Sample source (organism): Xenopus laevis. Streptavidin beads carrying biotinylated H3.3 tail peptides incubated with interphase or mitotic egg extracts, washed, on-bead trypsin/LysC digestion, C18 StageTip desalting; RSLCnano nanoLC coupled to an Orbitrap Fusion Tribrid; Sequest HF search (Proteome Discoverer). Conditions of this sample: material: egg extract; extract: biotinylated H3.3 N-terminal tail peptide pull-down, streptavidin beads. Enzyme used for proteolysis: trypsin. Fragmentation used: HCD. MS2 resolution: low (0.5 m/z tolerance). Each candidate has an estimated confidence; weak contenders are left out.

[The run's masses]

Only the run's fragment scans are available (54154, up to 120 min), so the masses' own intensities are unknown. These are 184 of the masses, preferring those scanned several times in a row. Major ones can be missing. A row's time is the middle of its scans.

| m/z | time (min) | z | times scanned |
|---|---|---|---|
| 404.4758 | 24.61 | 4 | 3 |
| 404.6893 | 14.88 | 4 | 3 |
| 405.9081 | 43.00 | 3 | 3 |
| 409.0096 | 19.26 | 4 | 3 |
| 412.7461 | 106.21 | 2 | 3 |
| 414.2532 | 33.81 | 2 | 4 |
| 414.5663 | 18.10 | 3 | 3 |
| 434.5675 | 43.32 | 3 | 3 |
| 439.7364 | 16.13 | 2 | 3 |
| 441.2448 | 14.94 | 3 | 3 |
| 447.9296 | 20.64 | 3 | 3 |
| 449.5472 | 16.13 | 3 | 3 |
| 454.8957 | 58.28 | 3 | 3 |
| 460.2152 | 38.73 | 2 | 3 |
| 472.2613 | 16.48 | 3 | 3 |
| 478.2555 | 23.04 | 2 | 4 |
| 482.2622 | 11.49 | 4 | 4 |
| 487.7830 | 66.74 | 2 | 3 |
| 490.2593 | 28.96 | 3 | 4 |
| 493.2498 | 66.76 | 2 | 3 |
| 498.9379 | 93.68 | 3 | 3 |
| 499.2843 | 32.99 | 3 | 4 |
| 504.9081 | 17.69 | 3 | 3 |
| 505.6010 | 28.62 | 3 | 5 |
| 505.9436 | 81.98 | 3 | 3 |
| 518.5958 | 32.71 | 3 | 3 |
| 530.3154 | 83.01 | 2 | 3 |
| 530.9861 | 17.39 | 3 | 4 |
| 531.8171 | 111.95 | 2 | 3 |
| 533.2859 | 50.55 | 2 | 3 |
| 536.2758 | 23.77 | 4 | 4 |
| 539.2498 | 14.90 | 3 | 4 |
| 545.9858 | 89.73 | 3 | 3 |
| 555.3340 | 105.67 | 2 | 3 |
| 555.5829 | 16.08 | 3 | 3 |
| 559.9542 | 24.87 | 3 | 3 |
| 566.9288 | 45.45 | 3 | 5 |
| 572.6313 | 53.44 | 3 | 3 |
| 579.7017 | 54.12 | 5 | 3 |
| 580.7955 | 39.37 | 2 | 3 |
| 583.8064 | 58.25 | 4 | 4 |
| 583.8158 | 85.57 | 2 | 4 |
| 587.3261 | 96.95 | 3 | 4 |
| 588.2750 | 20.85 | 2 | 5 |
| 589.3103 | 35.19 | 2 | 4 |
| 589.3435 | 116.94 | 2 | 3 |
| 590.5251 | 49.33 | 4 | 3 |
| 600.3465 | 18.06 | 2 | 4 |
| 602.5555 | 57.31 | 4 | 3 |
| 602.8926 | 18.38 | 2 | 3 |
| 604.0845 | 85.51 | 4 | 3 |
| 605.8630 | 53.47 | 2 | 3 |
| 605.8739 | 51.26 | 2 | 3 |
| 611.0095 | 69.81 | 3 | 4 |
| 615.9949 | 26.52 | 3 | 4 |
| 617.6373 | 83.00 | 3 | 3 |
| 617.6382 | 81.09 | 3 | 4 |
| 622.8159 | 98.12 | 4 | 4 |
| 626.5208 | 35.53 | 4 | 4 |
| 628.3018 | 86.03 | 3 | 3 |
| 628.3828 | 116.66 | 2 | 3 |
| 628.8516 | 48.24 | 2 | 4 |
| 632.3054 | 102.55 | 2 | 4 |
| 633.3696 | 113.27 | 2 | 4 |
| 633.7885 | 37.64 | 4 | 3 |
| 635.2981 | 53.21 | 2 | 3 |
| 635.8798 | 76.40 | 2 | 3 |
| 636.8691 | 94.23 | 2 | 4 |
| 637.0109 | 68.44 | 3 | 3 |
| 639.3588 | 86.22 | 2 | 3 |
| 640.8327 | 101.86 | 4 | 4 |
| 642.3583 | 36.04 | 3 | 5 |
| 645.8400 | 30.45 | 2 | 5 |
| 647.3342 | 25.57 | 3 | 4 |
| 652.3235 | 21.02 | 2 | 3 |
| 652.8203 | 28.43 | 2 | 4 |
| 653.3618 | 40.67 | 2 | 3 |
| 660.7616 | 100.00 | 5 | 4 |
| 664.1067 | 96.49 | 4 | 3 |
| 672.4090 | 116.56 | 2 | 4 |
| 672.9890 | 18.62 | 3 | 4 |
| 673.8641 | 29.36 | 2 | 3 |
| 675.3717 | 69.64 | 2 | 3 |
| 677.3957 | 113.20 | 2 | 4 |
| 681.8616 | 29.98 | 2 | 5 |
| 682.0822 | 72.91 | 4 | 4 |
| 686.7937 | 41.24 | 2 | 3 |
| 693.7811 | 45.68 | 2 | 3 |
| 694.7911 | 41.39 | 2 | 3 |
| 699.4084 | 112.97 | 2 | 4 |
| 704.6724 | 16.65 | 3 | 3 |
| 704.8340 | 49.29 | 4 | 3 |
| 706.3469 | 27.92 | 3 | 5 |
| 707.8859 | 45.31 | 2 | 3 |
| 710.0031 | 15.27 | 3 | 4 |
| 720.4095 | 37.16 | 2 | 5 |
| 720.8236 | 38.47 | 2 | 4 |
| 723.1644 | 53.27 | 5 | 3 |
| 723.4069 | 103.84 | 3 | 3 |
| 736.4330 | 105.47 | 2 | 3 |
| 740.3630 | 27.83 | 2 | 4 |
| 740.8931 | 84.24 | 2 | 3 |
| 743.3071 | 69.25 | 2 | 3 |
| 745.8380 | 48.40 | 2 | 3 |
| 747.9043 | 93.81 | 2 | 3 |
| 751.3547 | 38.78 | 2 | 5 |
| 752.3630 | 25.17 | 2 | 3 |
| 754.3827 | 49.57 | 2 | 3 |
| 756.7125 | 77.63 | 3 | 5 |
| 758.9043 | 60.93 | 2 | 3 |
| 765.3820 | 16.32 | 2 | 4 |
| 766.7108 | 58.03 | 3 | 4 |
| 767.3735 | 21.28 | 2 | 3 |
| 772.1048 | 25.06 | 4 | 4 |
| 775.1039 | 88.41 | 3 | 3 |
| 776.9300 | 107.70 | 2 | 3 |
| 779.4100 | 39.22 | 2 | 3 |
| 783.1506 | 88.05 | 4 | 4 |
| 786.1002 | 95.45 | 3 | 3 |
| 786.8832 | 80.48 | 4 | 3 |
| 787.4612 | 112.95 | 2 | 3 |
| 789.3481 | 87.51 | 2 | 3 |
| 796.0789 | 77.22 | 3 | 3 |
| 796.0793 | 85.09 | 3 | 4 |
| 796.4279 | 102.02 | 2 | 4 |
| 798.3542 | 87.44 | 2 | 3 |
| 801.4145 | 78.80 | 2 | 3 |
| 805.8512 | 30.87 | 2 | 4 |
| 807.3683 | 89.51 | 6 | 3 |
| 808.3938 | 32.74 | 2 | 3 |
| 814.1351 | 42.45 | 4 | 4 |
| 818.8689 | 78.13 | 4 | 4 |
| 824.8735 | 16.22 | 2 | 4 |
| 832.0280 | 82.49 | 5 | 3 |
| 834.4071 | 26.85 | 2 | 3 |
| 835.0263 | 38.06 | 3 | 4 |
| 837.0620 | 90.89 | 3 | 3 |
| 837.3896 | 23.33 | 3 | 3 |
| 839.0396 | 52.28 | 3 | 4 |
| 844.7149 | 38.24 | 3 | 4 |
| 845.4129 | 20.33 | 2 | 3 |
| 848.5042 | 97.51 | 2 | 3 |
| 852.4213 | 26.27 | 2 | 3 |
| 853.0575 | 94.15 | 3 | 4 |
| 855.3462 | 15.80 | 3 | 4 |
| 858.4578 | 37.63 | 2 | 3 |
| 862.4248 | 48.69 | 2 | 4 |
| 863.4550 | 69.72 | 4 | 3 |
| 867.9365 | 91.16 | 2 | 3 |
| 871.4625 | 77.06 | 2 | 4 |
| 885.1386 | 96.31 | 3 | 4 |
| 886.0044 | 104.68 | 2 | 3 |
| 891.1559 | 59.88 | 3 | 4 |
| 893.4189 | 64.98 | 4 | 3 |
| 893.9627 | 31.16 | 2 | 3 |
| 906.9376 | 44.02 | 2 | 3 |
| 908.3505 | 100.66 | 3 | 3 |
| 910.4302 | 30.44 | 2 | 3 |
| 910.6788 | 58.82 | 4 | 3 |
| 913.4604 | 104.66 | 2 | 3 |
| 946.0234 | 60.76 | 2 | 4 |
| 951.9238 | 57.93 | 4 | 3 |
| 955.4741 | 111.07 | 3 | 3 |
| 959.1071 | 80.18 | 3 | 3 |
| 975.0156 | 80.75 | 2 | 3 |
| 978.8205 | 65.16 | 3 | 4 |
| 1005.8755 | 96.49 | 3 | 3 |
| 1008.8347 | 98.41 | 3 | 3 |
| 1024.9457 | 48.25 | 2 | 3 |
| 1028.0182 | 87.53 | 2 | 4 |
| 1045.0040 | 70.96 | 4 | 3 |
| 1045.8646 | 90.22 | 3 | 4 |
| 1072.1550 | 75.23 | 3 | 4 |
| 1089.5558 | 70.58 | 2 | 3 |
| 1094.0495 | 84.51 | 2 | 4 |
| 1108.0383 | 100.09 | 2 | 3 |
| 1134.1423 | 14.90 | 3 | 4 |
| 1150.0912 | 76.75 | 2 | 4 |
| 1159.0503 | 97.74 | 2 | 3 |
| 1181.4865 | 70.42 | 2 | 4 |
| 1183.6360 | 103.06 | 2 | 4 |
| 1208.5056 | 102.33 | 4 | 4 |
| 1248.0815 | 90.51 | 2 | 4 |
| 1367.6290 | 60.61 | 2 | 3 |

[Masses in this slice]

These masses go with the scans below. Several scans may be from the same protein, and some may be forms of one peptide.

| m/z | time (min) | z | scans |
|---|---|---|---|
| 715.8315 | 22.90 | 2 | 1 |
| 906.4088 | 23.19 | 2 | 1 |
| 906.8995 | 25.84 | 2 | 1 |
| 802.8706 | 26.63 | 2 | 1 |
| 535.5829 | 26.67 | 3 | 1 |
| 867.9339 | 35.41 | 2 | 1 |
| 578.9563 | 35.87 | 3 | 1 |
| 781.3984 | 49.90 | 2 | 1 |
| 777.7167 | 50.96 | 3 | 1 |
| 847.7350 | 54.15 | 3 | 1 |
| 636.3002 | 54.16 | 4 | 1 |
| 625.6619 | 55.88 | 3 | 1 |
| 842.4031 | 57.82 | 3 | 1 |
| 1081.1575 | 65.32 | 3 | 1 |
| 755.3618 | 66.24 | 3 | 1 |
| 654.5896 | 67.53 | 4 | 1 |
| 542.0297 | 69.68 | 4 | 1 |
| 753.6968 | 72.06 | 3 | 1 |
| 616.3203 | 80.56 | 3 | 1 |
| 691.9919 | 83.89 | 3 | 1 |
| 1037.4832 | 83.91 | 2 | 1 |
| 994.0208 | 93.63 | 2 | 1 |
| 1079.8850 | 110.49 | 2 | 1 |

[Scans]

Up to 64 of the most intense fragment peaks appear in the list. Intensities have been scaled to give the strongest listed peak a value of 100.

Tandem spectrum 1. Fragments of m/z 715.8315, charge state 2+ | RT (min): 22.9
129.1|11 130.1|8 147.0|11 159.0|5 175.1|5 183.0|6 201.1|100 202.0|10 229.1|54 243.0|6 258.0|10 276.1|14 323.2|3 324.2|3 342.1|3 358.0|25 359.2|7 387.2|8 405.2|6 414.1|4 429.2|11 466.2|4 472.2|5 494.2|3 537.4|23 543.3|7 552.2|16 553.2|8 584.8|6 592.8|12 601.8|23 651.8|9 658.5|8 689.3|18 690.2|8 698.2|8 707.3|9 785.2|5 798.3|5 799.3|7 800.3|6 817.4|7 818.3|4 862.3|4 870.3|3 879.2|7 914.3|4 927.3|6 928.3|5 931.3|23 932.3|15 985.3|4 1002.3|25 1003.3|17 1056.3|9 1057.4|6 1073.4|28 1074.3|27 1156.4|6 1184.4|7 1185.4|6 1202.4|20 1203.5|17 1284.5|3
Marked peaks: a2 201.1, b2 229.1, y9 1073.4, b3 358.0, y8 1002.3, y10^2+ 601.8, y7 931.3, y9^2+ 537.4, y10 1202.4, y5 689.3, y10 isotope 1203.5, y8 isotope 1003.3, y4 552.2, y7 isotope 932.3, y2 276.1, y10-18^2+ 592.8, b4 429.2, y1 147.0, y2-18 258.0, y9-17 1056.3, y3-18 387.2, y5 isotope 690.2, y6 817.4, b8 879.2, b3 isotope 359.2, y10-18 1184.4, y6-18 799.3, y3 405.2, y9-17 isotope 1057.4, a5 472.2, y7-17 914.3, y8-17 985.3, y6 isotope 818.3, y7^2+ 466.2, b8-17 862.3, b11 1284.5
Best match: DLEAANQHFEEK (prob. 0.99)
Source protein: a variant or close relative of Myosin-9 (myh9.L, O93522)

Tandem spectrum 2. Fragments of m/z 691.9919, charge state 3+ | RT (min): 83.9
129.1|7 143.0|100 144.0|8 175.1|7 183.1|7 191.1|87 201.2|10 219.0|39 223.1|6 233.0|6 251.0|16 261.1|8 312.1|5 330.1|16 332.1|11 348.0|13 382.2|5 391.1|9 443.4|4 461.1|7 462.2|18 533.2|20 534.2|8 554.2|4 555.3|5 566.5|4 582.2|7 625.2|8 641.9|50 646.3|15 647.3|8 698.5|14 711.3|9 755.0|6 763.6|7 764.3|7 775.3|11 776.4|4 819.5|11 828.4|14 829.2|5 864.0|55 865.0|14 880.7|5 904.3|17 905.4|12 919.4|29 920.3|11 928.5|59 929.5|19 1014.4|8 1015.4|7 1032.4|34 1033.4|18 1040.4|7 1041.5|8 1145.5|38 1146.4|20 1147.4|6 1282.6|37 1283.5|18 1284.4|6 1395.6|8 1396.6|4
Marked peaks: a2 191.1, y16^2+ 928.5, y15^2+ 864.0, y11^2+ 641.9, b2 219.0, y10 1145.5, y11 1282.6, y9 1032.4, y16-18^2+ 919.4, y10 isotope 1146.4, y5 533.2, y9 isotope 1033.4, y11 isotope 1283.5, y4 462.2, y8 904.3, b3-18 330.1, y6 646.3, y12^2+ 698.5, y14^2+ 828.4, b3 348.0, y8 isotope 905.4, y7 775.3, y14-18^2+ 819.5, y3 391.1, y6 isotope 647.3, y12 1395.6, y5 isotope 534.2, y1 175.1, y13-18^2+ 755.0, y12 isotope 1396.6, y7 isotope 776.4
Best match: SMEAEMIHLQEELAASER (prob. 0.99)
Source protein: a variant or close relative of Myosin-9 (myh9.L, O93522)

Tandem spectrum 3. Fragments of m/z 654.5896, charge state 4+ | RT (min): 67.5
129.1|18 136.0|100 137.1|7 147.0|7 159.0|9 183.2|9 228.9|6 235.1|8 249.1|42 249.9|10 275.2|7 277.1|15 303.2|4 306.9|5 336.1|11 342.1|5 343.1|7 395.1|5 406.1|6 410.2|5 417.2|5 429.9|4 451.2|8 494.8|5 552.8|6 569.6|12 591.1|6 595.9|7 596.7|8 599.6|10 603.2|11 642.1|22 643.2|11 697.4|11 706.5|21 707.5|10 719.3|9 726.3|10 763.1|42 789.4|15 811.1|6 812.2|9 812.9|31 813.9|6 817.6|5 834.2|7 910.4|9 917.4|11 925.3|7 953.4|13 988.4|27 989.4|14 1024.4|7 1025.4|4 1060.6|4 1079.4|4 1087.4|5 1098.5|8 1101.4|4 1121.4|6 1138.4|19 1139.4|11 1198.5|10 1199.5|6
Marked peaks: imm Y 136.0, a2 249.1, y14^2+ 763.1, b13^2+ 812.9, y9 988.4, y1-18 129.1, b2 277.1, y7 789.4, y9 isotope 989.4, y5 603.2, y8 917.4, y11 1198.5, y11^2+ 599.6, imm W 159.0, b18^2+ 1098.5, y2 275.2, y1 147.0, y11 isotope 1199.5, y4 417.2, y9^2+ 494.8, y7^2+ 395.1, b8 1087.4, y10 1101.4
Best match: YLYVDRNYVNNPLAQADWAAKK picked at isotope +3 (prob. 0.99)
Source protein: a variant or close relative of Myosin-9 (myh9.L, O93522)

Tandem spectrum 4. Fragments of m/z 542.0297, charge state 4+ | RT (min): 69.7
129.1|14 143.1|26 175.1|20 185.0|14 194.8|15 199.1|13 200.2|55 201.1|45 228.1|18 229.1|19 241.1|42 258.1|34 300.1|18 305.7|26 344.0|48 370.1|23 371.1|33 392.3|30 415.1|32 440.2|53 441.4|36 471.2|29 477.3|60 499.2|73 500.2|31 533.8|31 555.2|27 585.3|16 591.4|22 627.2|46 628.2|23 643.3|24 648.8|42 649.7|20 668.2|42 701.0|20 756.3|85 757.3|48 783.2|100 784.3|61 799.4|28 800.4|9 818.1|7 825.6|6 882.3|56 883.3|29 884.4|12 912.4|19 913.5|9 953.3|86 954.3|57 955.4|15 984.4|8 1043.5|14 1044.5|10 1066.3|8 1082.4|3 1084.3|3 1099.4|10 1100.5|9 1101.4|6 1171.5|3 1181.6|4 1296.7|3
Marked peaks: y6 783.2, y8 953.3, b6 756.3, b4 499.2, y6 isotope 784.3, y8^2+ 477.3, y7 882.3, y3 440.2, b6 isotope 757.3, b5 627.2, y5 668.2, y11^2+ 648.8, b2 258.1, b3 371.1, y9^2+ 533.8, b4 isotope 500.2, y6^2+ 392.3, y7 isotope 883.3, y4 555.2, b5 isotope 628.2, y10^2+ 591.4, y1 175.1, b9 1099.4, b9 isotope 1100.5, b8 984.4, y9 1066.3, y10 1181.6, b9-17 1082.4, y11 1296.7
Best match: TRLQQELDDIAVDLDHQR (prob. 0.99)
Source protein: a variant or close relative of Myosin-9 (myh9.L, O93522)

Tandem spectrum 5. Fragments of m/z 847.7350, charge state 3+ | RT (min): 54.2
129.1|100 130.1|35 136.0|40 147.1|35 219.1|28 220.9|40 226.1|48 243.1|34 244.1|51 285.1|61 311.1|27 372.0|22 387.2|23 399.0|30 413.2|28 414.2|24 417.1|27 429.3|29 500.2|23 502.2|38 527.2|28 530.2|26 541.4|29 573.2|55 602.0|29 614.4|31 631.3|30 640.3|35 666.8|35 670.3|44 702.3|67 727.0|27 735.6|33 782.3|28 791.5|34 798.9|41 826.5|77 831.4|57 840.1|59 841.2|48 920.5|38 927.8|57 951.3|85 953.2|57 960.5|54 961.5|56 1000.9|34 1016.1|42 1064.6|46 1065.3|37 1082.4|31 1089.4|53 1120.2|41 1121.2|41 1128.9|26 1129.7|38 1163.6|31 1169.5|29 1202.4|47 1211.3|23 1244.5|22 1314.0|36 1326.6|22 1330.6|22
Marked peaks: y16^2+ 951.3, y6 702.3, b2 285.1, b7 840.1, y7 831.4, b8 953.2, y5 573.2, y8 960.5, y9 1089.4, y10 1202.4, b11^2+ 670.3, y20^3+ or b20^3+ 798.9, b15^2+ 920.5, y4 502.2, b5 640.3, y1 147.1, b13^2+ 791.5, b9 1082.4, y10^2+ 602.0, b4 527.2, b3 or y3-18 413.2, b13-18^2+ 782.3, b12^2+ 727.0, y19^2+ 1128.9, y13^3+ 530.2, b10 1211.3, y11 1330.6
Best match: M(ox)HQNIAELEEQLEEEEAARQK (prob. 0.98)
Source protein: a variant or close relative of Myosin-9 (myh9.L, O93522)

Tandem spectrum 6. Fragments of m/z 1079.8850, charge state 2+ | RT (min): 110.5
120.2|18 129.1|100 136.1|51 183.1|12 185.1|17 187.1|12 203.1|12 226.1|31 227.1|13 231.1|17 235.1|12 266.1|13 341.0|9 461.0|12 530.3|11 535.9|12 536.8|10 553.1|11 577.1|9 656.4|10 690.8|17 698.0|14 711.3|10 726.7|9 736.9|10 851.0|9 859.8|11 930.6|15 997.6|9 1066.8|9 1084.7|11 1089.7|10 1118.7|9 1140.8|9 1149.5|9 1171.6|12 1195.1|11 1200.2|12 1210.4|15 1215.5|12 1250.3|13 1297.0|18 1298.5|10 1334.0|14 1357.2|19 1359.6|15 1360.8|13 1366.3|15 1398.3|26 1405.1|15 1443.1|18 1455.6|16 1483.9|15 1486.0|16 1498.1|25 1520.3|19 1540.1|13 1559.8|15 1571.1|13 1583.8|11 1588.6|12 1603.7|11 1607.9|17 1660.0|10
Marked peaks: none made
Best match: no reliable match

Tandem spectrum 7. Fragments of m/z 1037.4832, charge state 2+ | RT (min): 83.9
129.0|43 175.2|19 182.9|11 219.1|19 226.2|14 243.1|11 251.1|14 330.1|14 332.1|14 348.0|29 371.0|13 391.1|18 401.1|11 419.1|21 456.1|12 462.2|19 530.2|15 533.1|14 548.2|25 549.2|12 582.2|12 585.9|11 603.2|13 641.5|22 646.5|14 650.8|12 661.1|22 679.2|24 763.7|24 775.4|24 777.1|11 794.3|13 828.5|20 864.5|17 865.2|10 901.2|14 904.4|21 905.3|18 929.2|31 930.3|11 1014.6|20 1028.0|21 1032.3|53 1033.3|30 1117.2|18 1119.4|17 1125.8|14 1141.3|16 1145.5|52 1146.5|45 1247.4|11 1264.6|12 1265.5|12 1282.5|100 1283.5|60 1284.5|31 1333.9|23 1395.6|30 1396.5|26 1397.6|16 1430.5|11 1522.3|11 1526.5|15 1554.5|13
Same neutral mass as scan 2, in a different charge state and at about the same time. Shared peaks include that scan's y5, y7, y8, y9, y10, y11, y12 and y14^2+.
Marked peaks: y11 1282.5, y11 isotope 1283.5, y9 1032.3, y10 1145.5, y10 isotope 1146.5, b8 929.2, y9 isotope 1033.3, y12 1395.6, b3 348.0, y12 isotope 1396.5, b5 548.2, b6 679.2, y7 775.4, y13^2+ 763.7, b4 419.1, y8 904.4, y14^2+ 828.5, b2 219.1, y1 175.2, y4 462.2, y3 391.1, b5-18 530.2, y5 533.1, b3-18 330.1, b5 isotope 549.2, y11-18 1264.6, b10^2+ 585.9, b8 isotope 930.3, b4-18 401.1
Best match: SMEAEMIHLQEELAASER (prob. 0.99)
Source protein: a variant or close relative of Myosin-9 (myh9.L, O93522)

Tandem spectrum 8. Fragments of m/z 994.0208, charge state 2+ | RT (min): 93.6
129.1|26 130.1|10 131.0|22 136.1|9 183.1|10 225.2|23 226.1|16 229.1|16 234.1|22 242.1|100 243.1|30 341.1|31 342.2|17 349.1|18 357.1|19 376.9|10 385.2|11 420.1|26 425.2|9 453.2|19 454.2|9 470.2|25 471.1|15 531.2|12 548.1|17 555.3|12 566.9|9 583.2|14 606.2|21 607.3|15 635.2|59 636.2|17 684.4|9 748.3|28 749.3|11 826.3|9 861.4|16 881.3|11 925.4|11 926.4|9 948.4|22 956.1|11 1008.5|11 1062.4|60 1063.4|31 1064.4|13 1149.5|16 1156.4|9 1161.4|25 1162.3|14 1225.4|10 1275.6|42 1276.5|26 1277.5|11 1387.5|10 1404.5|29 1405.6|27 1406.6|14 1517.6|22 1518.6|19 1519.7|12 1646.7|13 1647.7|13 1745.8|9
Marked peaks: b2 242.1, y10 1062.4, y6 635.2, y12 1275.6, b3 341.1, y10 isotope 1063.4, y13 1404.5, y7 748.3, y13 isotope 1405.6, y4 420.1, y12 isotope 1276.5, y11 1161.4, b4 470.2, b2-17 225.2, y9 948.4, y14 1517.6, y2 234.1, b4-17 453.2, y14 isotope 1518.6, y3 349.1, y6 isotope 636.2, y5 548.1, y8 861.4, b5 583.2, y11 isotope 1162.3, y15 isotope 1647.7, y15 1646.7, a5 555.3, y7 isotope 749.3, b8 925.4, y13-17 1387.5, a6 684.4, b7 826.3, y16 1745.8
Best match: LQVELENVNSLLSQADSK (prob. 0.99)
Source protein: a variant or close relative of Myosin-9 (myh9.L, O93522)

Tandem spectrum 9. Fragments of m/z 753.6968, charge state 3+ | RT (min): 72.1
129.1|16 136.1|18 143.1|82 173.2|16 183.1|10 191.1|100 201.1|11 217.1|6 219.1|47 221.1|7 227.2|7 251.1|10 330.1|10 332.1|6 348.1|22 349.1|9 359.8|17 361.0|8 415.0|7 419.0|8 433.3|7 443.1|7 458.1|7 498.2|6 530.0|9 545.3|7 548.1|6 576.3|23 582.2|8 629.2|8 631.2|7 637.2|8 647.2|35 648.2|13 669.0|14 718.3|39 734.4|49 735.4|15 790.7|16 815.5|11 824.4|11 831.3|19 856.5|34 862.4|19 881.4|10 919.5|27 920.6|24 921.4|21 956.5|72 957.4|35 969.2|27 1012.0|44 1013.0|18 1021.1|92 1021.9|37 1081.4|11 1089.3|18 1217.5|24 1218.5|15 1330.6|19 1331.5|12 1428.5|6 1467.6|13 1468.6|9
Relative to scan 2, the neutral mass is about 185.11 Da heavier. Recurring here: scan 2's b2 and b3. Shifted by that mass: that scan's y3 to 576.3 (y5 here), y4 to 647.2 (y6 here), y5 to 718.3 (y7 here), y6 to 831.3 (y8 here), y9 to 1217.5 (y11 here).
Marked peaks: a2 191.1, y18^2+ 1021.1, y17^2+ 956.5, y13^2+ 734.4, b2 219.1, y18-18^2+ 1012.0, y7 718.3, y6 647.2, y15^2+ 856.5, y11 1217.5, y5 576.3, b3 348.1, y12 1330.6, y8 831.3, y7^2+ 359.8, y14^2+ 790.7, y11 isotope 1218.5, y13 1467.6, y6 isotope 648.2, y12 isotope 1331.5, b3-18 330.1, y13 isotope 1468.6, y6-18 629.2, b4 419.0, y10^2+ 545.3, b5 548.1, b12 1428.5
Best match: SMEAEMIHLQEELAASERGK (prob. 0.99)
Source protein: a variant or close relative of Myosin-9 (myh9.L, O93522)

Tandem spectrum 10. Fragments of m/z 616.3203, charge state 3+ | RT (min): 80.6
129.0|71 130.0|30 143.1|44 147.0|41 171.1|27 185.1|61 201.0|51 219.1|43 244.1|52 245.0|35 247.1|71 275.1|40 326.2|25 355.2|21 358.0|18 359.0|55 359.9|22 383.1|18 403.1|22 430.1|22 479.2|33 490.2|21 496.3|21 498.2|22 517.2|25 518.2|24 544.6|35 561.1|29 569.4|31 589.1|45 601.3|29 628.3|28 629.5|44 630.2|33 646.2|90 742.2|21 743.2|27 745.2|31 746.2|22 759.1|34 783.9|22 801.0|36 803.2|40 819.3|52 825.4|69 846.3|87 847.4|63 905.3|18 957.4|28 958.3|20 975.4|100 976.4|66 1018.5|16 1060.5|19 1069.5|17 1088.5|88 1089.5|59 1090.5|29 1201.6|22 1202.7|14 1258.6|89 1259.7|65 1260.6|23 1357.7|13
Marked peaks: y8 975.4, b6 or y5 646.2, y11 1258.6, y9 1088.5, y7 846.3, y1-18 129.0, b2 247.1, y8 isotope 976.4, y11 isotope 1259.7, y9 isotope 1089.5, b5 589.1, y11^2+ 629.5, a2 219.1, y1 147.0, y2 275.1, y14^2+ 801.0, y9^2+ 544.6, b7 759.1, y6 745.2, y10^2+ or b11^2+ 601.3, a5 561.1, y5-18 628.3, y8^3+ 326.2, y4 517.2, y10 or b11 1201.6, b7-17 742.2, b3-18 358.0, y12 1357.7
Best match: MDENVGLLETVEELKK (prob. 0.99)
Source protein: a variant or close relative of Myosin-9 (myh9.L, O93522)

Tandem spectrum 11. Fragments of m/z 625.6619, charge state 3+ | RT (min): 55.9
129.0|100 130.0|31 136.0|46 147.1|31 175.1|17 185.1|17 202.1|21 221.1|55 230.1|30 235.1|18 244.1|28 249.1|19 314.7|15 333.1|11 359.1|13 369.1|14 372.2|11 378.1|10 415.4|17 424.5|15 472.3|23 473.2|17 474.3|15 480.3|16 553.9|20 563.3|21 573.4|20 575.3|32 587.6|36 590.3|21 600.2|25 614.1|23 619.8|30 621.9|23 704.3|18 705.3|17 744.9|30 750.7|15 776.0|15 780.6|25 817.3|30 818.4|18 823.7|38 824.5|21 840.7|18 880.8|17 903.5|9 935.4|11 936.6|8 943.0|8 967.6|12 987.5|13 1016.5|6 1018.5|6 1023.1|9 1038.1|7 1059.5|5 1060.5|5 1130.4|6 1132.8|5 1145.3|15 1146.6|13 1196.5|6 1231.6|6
Marked peaks: y1-18 129.0, y15^2+ 823.7, y16^3+ 587.6, y5 575.3, y1 147.1, y13^2+ 744.9, b2 230.1, precursor-18^3+ 619.8, y7 817.3, y11-18^2+ or b6-17 614.1, a2 202.1, y10^2+ 573.4, y7 isotope 818.4, y6 704.3, y16^2+ 880.8, y9^3+ 359.1, y3 333.1
Best match: NDSADKVAEKLEELSVK (prob. 0.99)
Source protein: Ran-specific GTPase-activating protein (ranbp1.L, A0A8J0TPF7)

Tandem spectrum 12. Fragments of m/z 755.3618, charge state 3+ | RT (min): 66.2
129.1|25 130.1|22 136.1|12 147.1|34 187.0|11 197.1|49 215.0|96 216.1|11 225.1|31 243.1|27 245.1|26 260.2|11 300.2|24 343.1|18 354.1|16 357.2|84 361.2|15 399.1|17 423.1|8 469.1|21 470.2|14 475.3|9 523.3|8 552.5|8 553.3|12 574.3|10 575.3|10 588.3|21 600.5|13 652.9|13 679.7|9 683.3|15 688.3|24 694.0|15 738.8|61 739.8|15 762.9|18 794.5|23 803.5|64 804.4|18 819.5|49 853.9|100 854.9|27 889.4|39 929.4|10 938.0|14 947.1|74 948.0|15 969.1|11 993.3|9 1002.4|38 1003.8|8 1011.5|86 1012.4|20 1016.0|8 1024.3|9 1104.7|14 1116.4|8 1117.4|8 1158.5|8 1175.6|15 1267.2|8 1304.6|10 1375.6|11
Marked peaks: y15^2+ 853.9, a2 215.0, y18^2+ 1011.5, y17^2+ 947.1, y14^2+ 803.5, y13^2+ 738.8, b8 or y16^2+ 889.4, y1 147.1, b2-18 225.1, b2 243.1, y1-18 129.1, y12^2+ 688.3, y14-18^2+ 794.5, y10^2+ 588.3, b4-18 469.1, b3-18 354.1, y10 1175.6, y3 361.2, y17-18^2+ 938.0, y9 1104.7, y11^2+ 652.9, y12 1375.6, y2 260.2, y11 1304.6, y5 574.3, y4 475.3
Best match: ELEDATETAEAMNREVNTLK (prob. 0.99)
Source protein: a variant or close relative of Myosin-9 (myh9.L, O93522)

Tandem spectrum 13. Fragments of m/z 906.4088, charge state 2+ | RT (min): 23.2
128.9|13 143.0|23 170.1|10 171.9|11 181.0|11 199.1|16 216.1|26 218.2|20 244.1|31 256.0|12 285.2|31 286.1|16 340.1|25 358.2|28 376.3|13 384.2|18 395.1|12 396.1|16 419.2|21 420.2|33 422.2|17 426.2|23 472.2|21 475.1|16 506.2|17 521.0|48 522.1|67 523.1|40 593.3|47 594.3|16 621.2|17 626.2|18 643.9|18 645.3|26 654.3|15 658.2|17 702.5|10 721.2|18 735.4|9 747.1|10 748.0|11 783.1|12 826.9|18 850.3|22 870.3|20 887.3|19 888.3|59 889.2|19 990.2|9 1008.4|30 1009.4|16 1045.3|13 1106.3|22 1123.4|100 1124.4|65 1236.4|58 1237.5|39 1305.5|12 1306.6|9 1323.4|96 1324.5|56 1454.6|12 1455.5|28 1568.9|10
Marked peaks: y11 1123.4, y13 1323.4, y11 isotope 1124.4, b9-17 888.3, y12 1236.4, y13 isotope 1324.5, y6 593.3, y12 isotope 1237.5, b3 244.1, y10 1008.4, b4 358.2, a3 216.1, b4-18 340.1, b2 143.0, y8 850.3, y4 419.2, b5-17 472.2, y2 218.2, b9-17 isotope 889.2, b9-18 887.3, y7 721.2, y5 506.2, y10 isotope 1009.4, y6 isotope 594.3, y1-18 128.9, y13-18 1305.5, y14 1454.6
Best match: AATNMSLDTGEQSSNSAK (prob. 0.99)
Source protein: ubiquitinyl hydrolase 1 (atxn3.S, A0A8J0TNF7)

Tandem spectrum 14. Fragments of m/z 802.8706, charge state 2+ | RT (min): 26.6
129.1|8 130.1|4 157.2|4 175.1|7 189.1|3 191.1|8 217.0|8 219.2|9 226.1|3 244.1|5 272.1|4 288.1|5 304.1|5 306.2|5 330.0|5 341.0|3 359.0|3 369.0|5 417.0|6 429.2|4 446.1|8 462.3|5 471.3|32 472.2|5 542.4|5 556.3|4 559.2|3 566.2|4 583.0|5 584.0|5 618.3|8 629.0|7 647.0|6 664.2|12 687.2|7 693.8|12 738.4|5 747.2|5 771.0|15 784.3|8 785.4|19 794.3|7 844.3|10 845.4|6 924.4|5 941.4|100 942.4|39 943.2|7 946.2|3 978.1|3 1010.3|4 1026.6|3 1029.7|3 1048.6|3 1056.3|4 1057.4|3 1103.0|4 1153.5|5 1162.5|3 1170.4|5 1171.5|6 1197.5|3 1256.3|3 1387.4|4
Marked peaks: y7 941.4, y7 isotope 942.4, y7^2+ 471.3, b6 664.2, y11^2+ 693.8, y6 844.3, b2 219.2, y4 618.3, a2 191.1, y1 175.1, b6-17 647.0, b4-18 417.0, y6 isotope 845.4, y2 304.1, y9 1170.4, y5 747.2, y7-17 924.4, y9-17 1153.5, b3-18 288.1, b3 306.2, y8 1056.3, y1-18 157.2, y8 isotope 1057.4
Best match: FASENDPPEWKER (prob. 0.99)
Source protein: Ran-specific GTPase-activating protein (ranbp1.L, A0A8J0TPF7)

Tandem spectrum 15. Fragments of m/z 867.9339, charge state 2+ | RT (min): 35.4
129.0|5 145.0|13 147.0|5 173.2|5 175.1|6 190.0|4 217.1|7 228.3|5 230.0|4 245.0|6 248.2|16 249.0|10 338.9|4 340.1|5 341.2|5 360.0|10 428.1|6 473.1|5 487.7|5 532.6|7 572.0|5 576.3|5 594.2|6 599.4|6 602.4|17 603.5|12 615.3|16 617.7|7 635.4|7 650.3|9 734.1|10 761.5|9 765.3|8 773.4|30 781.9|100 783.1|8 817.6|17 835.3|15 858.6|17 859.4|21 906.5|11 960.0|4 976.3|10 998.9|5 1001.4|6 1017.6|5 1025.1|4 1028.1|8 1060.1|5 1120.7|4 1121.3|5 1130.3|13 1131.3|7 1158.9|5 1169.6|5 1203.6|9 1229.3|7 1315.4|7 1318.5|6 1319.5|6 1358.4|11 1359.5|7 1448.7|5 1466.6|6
Marked peaks: y13^2+ 781.9, y14^2+ 817.6, y10^2+ 602.4, y2 248.2, a2 145.0, b8 906.5, y8 976.3, y10 1203.6, y12-17 1448.7, b2 173.2, y1 147.0, y1-18 129.0, y2-18 230.0
Best match: TAPFDARFPNQNQTK (prob. 0.99)
Source protein: Cytochrome c oxidase subunit (MGC82428, Q6NTR9)

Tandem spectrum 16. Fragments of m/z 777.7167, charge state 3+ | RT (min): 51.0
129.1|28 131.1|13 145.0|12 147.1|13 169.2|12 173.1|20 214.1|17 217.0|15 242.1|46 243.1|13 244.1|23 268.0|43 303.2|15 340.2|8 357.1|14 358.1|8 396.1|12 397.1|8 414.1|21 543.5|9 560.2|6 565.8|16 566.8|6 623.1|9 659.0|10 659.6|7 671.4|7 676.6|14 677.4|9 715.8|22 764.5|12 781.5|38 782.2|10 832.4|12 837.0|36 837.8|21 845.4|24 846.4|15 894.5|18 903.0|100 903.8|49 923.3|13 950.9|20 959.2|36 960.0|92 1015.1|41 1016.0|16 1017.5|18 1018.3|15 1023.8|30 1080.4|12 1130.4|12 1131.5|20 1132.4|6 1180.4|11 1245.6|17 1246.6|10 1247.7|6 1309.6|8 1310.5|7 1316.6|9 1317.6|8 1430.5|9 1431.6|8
Marked peaks: y16^2+ 903.0, y17^2+ 960.0, y8 903.8, b3-18 268.0, y14^2+ 781.5, y18^2+ 1023.8, y1-18 129.1, y15^2+ 845.4, y13^2+ 715.8, b4 414.1, b2 173.1, y9 1017.5, y11 1245.6, y10^2+ 565.8, y9 isotope 1018.3, y1 147.1, y10 or y20^2+ 1130.4, a2 145.0, y7 832.4, b4-18 396.1, y19^2+ 1080.4, y12^2+ 659.0, y11 isotope 1246.6, y12 1316.6, y11^2+ 623.1, y13 1430.5, y12 isotope 1317.6, y13 isotope 1431.6
Best match: ATLQIDQMNADLNAERSNAQK (prob. 0.99)
Source protein: a variant or close relative of Myosin-9 (myh9.L, O93522)

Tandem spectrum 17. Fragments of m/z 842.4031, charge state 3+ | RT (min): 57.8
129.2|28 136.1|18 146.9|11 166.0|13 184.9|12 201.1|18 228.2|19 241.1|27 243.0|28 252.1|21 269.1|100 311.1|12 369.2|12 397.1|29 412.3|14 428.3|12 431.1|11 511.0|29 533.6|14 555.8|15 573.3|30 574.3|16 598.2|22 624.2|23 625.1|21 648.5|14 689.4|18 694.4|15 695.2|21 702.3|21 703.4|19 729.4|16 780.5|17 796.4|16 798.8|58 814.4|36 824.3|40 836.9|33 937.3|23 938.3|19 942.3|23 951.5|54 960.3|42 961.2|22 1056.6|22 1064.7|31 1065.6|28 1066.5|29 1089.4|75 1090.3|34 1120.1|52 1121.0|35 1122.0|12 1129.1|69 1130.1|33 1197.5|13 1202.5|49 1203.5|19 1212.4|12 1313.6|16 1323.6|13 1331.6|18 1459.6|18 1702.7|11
Against scan 5, this peptide measures about 16.00 Da lighter. The peaks in common include that scan's y1, y5, y6, y8, y9, y10, y16^2+ and y19^2+. Shifted by that mass: that scan's b2 to 269.1, b4 to 511.0, b5 to 624.2, b7 to 824.3, b8 to 937.3.
Marked peaks: b2 269.1, y9 1089.4, y19^2+ 1129.1, y20^3+ 798.8, y16^2+ 951.5, y19-18^2+ 1120.1, y10 1202.5, y8 960.3, b7 824.3, y9 isotope 1090.3, y18^2+ 1064.7, y5 573.3, b3 397.1, b9 1066.5, b4 511.0, y8-18 or y16-18^2+ 942.3, b5 624.2, b8 937.3, b10^2+ 598.2, y8 isotope 961.2, y6 702.3, b6 695.2, y10 isotope 1203.5, y12 1459.6, y11-17 1313.6, b9^2+ 533.6, b11 1323.6, y20^2+ 1197.5, a3 369.2, y3 431.1, y1 146.9
Best match: MHQNIAELEEQLEEEEAARQK (prob. 0.99)
Source protein: a variant or close relative of Myosin-9 (myh9.L, O93522)

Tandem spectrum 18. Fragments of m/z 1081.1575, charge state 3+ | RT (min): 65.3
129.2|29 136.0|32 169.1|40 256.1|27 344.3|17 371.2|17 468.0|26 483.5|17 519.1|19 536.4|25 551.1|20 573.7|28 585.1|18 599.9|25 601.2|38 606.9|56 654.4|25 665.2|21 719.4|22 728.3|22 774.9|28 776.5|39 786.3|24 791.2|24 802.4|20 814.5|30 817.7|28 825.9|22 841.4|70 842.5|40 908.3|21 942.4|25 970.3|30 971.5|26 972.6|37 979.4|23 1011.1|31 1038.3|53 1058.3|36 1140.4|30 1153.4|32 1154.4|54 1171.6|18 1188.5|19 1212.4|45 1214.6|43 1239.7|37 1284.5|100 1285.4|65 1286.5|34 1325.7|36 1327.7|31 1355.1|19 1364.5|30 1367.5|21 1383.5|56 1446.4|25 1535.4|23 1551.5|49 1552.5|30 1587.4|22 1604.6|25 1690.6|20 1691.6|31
Marked peaks: y10 1284.5, b8 841.4, y10 isotope 1285.4, y11 1383.5, b12^2+ 606.9, y8 1038.3, y13 1551.5, b12 1212.4, b8 isotope 842.5, y13^2+ 776.5, b13 1325.7, y9 1153.4, imm Y 136.0, y13 isotope 1552.5, a9 942.4, b13-18^2+ or b6-17 654.4, y4 536.4, b19^2+ 979.4, b7 728.3, y5 665.2, b15^2+ 802.4, b16 1690.6, y4-17 519.1
Best match: VQRSEAGIEGGQLYDSPAVMDEDEENFQK (prob. 0.99)
Source protein: ubiquitinyl hydrolase 1 (atxn3.S, A0A8J0TNF7)

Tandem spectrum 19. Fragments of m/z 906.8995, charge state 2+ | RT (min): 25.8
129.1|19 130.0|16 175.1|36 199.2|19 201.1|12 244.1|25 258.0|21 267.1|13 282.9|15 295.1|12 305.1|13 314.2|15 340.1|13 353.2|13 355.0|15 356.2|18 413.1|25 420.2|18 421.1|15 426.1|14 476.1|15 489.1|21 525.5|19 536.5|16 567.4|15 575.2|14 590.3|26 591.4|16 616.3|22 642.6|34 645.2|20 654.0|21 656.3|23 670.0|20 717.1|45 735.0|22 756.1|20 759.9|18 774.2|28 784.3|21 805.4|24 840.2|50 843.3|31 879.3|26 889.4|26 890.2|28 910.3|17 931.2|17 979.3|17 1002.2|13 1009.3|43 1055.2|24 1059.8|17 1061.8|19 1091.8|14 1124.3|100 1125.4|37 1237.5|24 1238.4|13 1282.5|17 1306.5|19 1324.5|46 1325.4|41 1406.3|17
Marked peaks: y11 1124.3, y13 1324.5, y10 1009.3, y13 isotope 1325.4, y11 isotope 1125.4, b3 244.1, y12 1237.5, b5 489.1, y1-18 129.1, b13 1306.5, y4 420.2, y12 isotope 1238.4, b4-18 340.1, y3 305.1, y2-17 201.1
Best match: AATNMSLDTGEQSSN(deam)SAK (prob. 0.75); alternatively AATNMSLDTGEQ(deam)SSNSAK (prob. 0.20)
The fragments leave the site open.
Source protein: ubiquitinyl hydrolase 1 (atxn3.S, A0A8J0TNF7)

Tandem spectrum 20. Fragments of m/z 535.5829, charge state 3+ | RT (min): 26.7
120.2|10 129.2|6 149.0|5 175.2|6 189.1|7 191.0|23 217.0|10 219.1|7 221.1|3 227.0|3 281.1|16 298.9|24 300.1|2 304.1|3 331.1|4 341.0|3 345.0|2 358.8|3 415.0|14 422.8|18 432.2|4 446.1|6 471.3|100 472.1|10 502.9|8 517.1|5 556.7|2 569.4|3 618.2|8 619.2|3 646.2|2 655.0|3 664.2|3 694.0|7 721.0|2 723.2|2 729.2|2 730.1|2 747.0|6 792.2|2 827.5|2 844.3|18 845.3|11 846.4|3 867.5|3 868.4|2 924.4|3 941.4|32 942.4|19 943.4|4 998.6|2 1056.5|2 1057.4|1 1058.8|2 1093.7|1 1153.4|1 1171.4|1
The same neutral mass as scan 14, at another charge and at about the same time. Shared peaks include that scan's y1, y2, y4, y6, y7, y7^2+, y8 and y11^2+.
Marked peaks: y7^2+ 471.3, y7 941.4, a2 191.0, y7 isotope 942.4, y6 844.3, y6^2+ 422.8, y6 isotope 845.3, y3^2+ 217.0, y4 618.2, b2 219.1, y11^2+ 694.0, y1 175.2, y3 432.2, y4 isotope 619.2, b6 664.2, y7-17 924.4, y2 304.1, b6-18 646.2, y8 1056.5, y8 isotope 1057.4
Best match: FASENDPPEWKER (prob. 0.99)
Source protein: Ran-specific GTPase-activating protein (ranbp1.L, A0A8J0TPF7)

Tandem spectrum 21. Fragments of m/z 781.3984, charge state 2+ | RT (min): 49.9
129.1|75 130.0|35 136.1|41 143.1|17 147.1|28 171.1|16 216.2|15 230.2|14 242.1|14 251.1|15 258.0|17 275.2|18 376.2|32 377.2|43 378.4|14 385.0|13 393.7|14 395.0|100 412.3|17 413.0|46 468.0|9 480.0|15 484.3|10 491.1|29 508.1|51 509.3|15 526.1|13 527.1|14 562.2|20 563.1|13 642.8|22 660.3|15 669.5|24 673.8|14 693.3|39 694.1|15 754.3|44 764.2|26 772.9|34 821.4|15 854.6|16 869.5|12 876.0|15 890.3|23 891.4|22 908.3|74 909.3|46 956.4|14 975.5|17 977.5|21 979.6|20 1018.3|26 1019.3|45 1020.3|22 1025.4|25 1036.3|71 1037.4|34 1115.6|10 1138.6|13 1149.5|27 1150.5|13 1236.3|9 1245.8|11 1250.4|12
Marked peaks: b4-18 395.0, y1-18 129.1, y8 908.3, y9 1036.3, b5-18 508.1, b4 413.0, y8 isotope 909.3, y6 693.3, y9 isotope 1037.4, y3 376.2, y4 491.1, y1 147.1, y10 1149.5, y9-18 1018.3, y12^2+ 669.5, y8-18 890.3, y5 562.2, y2 275.2, y2-17 258.0, y7 821.4, y6 isotope 694.1, b5 526.1, y10 isotope 1150.5, a4 385.0, y11 1250.4, b8 869.5
Best match: (pyro)-QISTLQSQMADTKK (prob. 0.99)
Source protein: a variant or close relative of Myosin-9 (myh9.L, O93522)

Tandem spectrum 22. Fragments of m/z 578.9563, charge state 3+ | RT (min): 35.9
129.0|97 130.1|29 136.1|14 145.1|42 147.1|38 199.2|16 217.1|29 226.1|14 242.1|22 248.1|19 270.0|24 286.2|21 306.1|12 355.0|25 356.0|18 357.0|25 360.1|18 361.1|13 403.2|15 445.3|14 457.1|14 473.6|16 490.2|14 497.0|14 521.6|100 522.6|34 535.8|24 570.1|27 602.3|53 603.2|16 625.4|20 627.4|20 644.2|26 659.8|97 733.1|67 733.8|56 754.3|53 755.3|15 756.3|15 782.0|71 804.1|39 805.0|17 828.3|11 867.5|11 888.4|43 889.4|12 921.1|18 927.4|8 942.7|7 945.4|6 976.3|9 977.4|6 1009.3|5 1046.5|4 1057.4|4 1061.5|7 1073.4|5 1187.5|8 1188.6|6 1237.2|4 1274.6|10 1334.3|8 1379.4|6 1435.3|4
The same neutral mass as scan 15, in a different charge state and at about the same time. Recurring here: scan 15's y1, y2, y8, y10^2+ and y13^2+.
Marked peaks: y13^3+ 521.6, y1-18 129.0, y11^2+ 659.8, y13^2+ 782.0, y12^2+ 733.1, y10^2+ 602.3, a2 145.1, y1 147.1, b3 270.0, a3 242.1, y2 248.1, y4 490.2, y8 976.3, y8 isotope 977.4
Best match: TAPFDARFPNQNQTK (prob. 0.99)
Source protein: Cytochrome c oxidase subunit (MGC82428, Q6NTR9)

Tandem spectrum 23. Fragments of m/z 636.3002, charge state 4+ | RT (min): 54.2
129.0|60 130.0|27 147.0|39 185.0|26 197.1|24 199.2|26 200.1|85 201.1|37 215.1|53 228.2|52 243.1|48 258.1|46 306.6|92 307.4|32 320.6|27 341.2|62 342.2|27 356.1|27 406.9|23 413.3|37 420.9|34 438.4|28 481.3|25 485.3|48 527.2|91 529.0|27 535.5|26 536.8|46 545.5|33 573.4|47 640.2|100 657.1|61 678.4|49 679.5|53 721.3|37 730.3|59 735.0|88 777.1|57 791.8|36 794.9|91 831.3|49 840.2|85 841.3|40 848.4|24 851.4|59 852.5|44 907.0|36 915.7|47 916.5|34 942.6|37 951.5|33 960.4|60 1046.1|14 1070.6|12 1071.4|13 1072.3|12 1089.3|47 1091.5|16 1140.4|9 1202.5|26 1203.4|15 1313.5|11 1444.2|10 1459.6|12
Marked peaks: b5 640.2, b4 527.2, y13^2+ 794.9, b7 840.2, y1-18 129.0, y8 960.4, y14^2+ 851.4, y12^2+ 730.3, y7 831.3, y15^2+ 915.7, y5 573.4, y9 1089.3, b7 isotope 841.3, y1 147.0, b13^2+ 791.8, y16^2+ 951.5, y11-18^3+ or y11-17^3+ 438.4, b6^2+ 356.1, b5^2+ 320.6, y10 1202.5, y10 isotope 1203.4, y9-18 1071.4, y12 1459.6, y11-17 1313.5
Best match: M(ox)HQNIAELEEQLEEEEAARQK picked at isotope +1 (prob. 0.90)
Source protein: a variant or close relative of Myosin-9 (myh9.L, O93522)

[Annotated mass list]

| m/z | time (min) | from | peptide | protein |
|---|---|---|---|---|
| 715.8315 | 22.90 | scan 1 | DLEAANQHFEEK | a variant or close relative of myh9.L |
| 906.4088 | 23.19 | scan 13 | AATNMSLDTGEQSSNSAK | atxn3.S |
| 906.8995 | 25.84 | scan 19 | AATNMSLDTGEQSSN(deam)SAK (site uncertain) | atxn3.S |
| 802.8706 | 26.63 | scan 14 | FASENDPPEWKER | ranbp1.L |
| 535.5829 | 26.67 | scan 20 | FASENDPPEWKER | ranbp1.L |
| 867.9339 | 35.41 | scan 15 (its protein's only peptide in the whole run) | TAPFDARFPNQNQTK | Cytochrome c oxidase subunit (Q6NTR9) (rests on one peptide) |
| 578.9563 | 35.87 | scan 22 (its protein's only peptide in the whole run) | TAPFDARFPNQNQTK | Cytochrome c oxidase subunit (Q6NTR9) (rests on one peptide) |
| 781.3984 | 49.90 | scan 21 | (pyro)-QISTLQSQMADTKK | a variant or close relative of myh9.L |
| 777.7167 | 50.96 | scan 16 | ATLQIDQMNADLNAERSNAQK | a variant or close relative of myh9.L |
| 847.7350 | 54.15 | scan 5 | M(ox)HQNIAELEEQLEEEEAARQK | a variant or close relative of myh9.L |
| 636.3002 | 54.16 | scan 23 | M(ox)HQNIAELEEQLEEEEAARQK picked at isotope +1 | a variant or close relative of myh9.L |
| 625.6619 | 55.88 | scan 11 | NDSADKVAEKLEELSVK | ranbp1.L |
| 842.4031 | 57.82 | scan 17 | MHQNIAELEEQLEEEEAARQK | a variant or close relative of myh9.L |
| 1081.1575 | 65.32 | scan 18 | VQRSEAGIEGGQLYDSPAVMDEDEENFQK | atxn3.S |
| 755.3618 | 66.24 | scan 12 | ELEDATETAEAMNREVNTLK | a variant or close relative of myh9.L |
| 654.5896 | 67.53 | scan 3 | YLYVDRNYVNNPLAQADWAAKK picked at isotope +3 | a variant or close relative of myh9.L |
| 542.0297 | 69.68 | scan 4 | TRLQQELDDIAVDLDHQR | a variant or close relative of myh9.L |
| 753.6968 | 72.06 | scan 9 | SMEAEMIHLQEELAASERGK | a variant or close relative of myh9.L |
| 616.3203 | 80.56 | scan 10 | MDENVGLLETVEELKK | a variant or close relative of myh9.L |
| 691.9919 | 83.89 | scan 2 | SMEAEMIHLQEELAASER | a variant or close relative of myh9.L |
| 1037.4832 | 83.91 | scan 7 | SMEAEMIHLQEELAASER | a variant or close relative of myh9.L |
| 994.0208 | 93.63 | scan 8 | LQVELENVNSLLSQADSK | a variant or close relative of myh9.L |
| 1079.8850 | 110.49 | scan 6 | unassigned | - |

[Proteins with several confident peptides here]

- Scans 1, 2, 3, 4, 5, 7, 8, 9, 10, 12, 16, 17, 21 and 23: 11 peptides of Myosin-9 (myh9.L, O93522) or of its close relatives.
- Scans 11, 14 and 20: 2 peptides of Ran-specific GTPase-activating protein (ranbp1.L, A0A8J0TPF7). These scans cover residues 59-71 and 174-190 of its 210 residues.
- Scans 13, 18 and 19: 2 peptides of ubiquitinyl hydrolase 1 (atxn3.S, A0A8J0TNF7). These scans cover residues 233-261 and 365-382 of its 384 residues.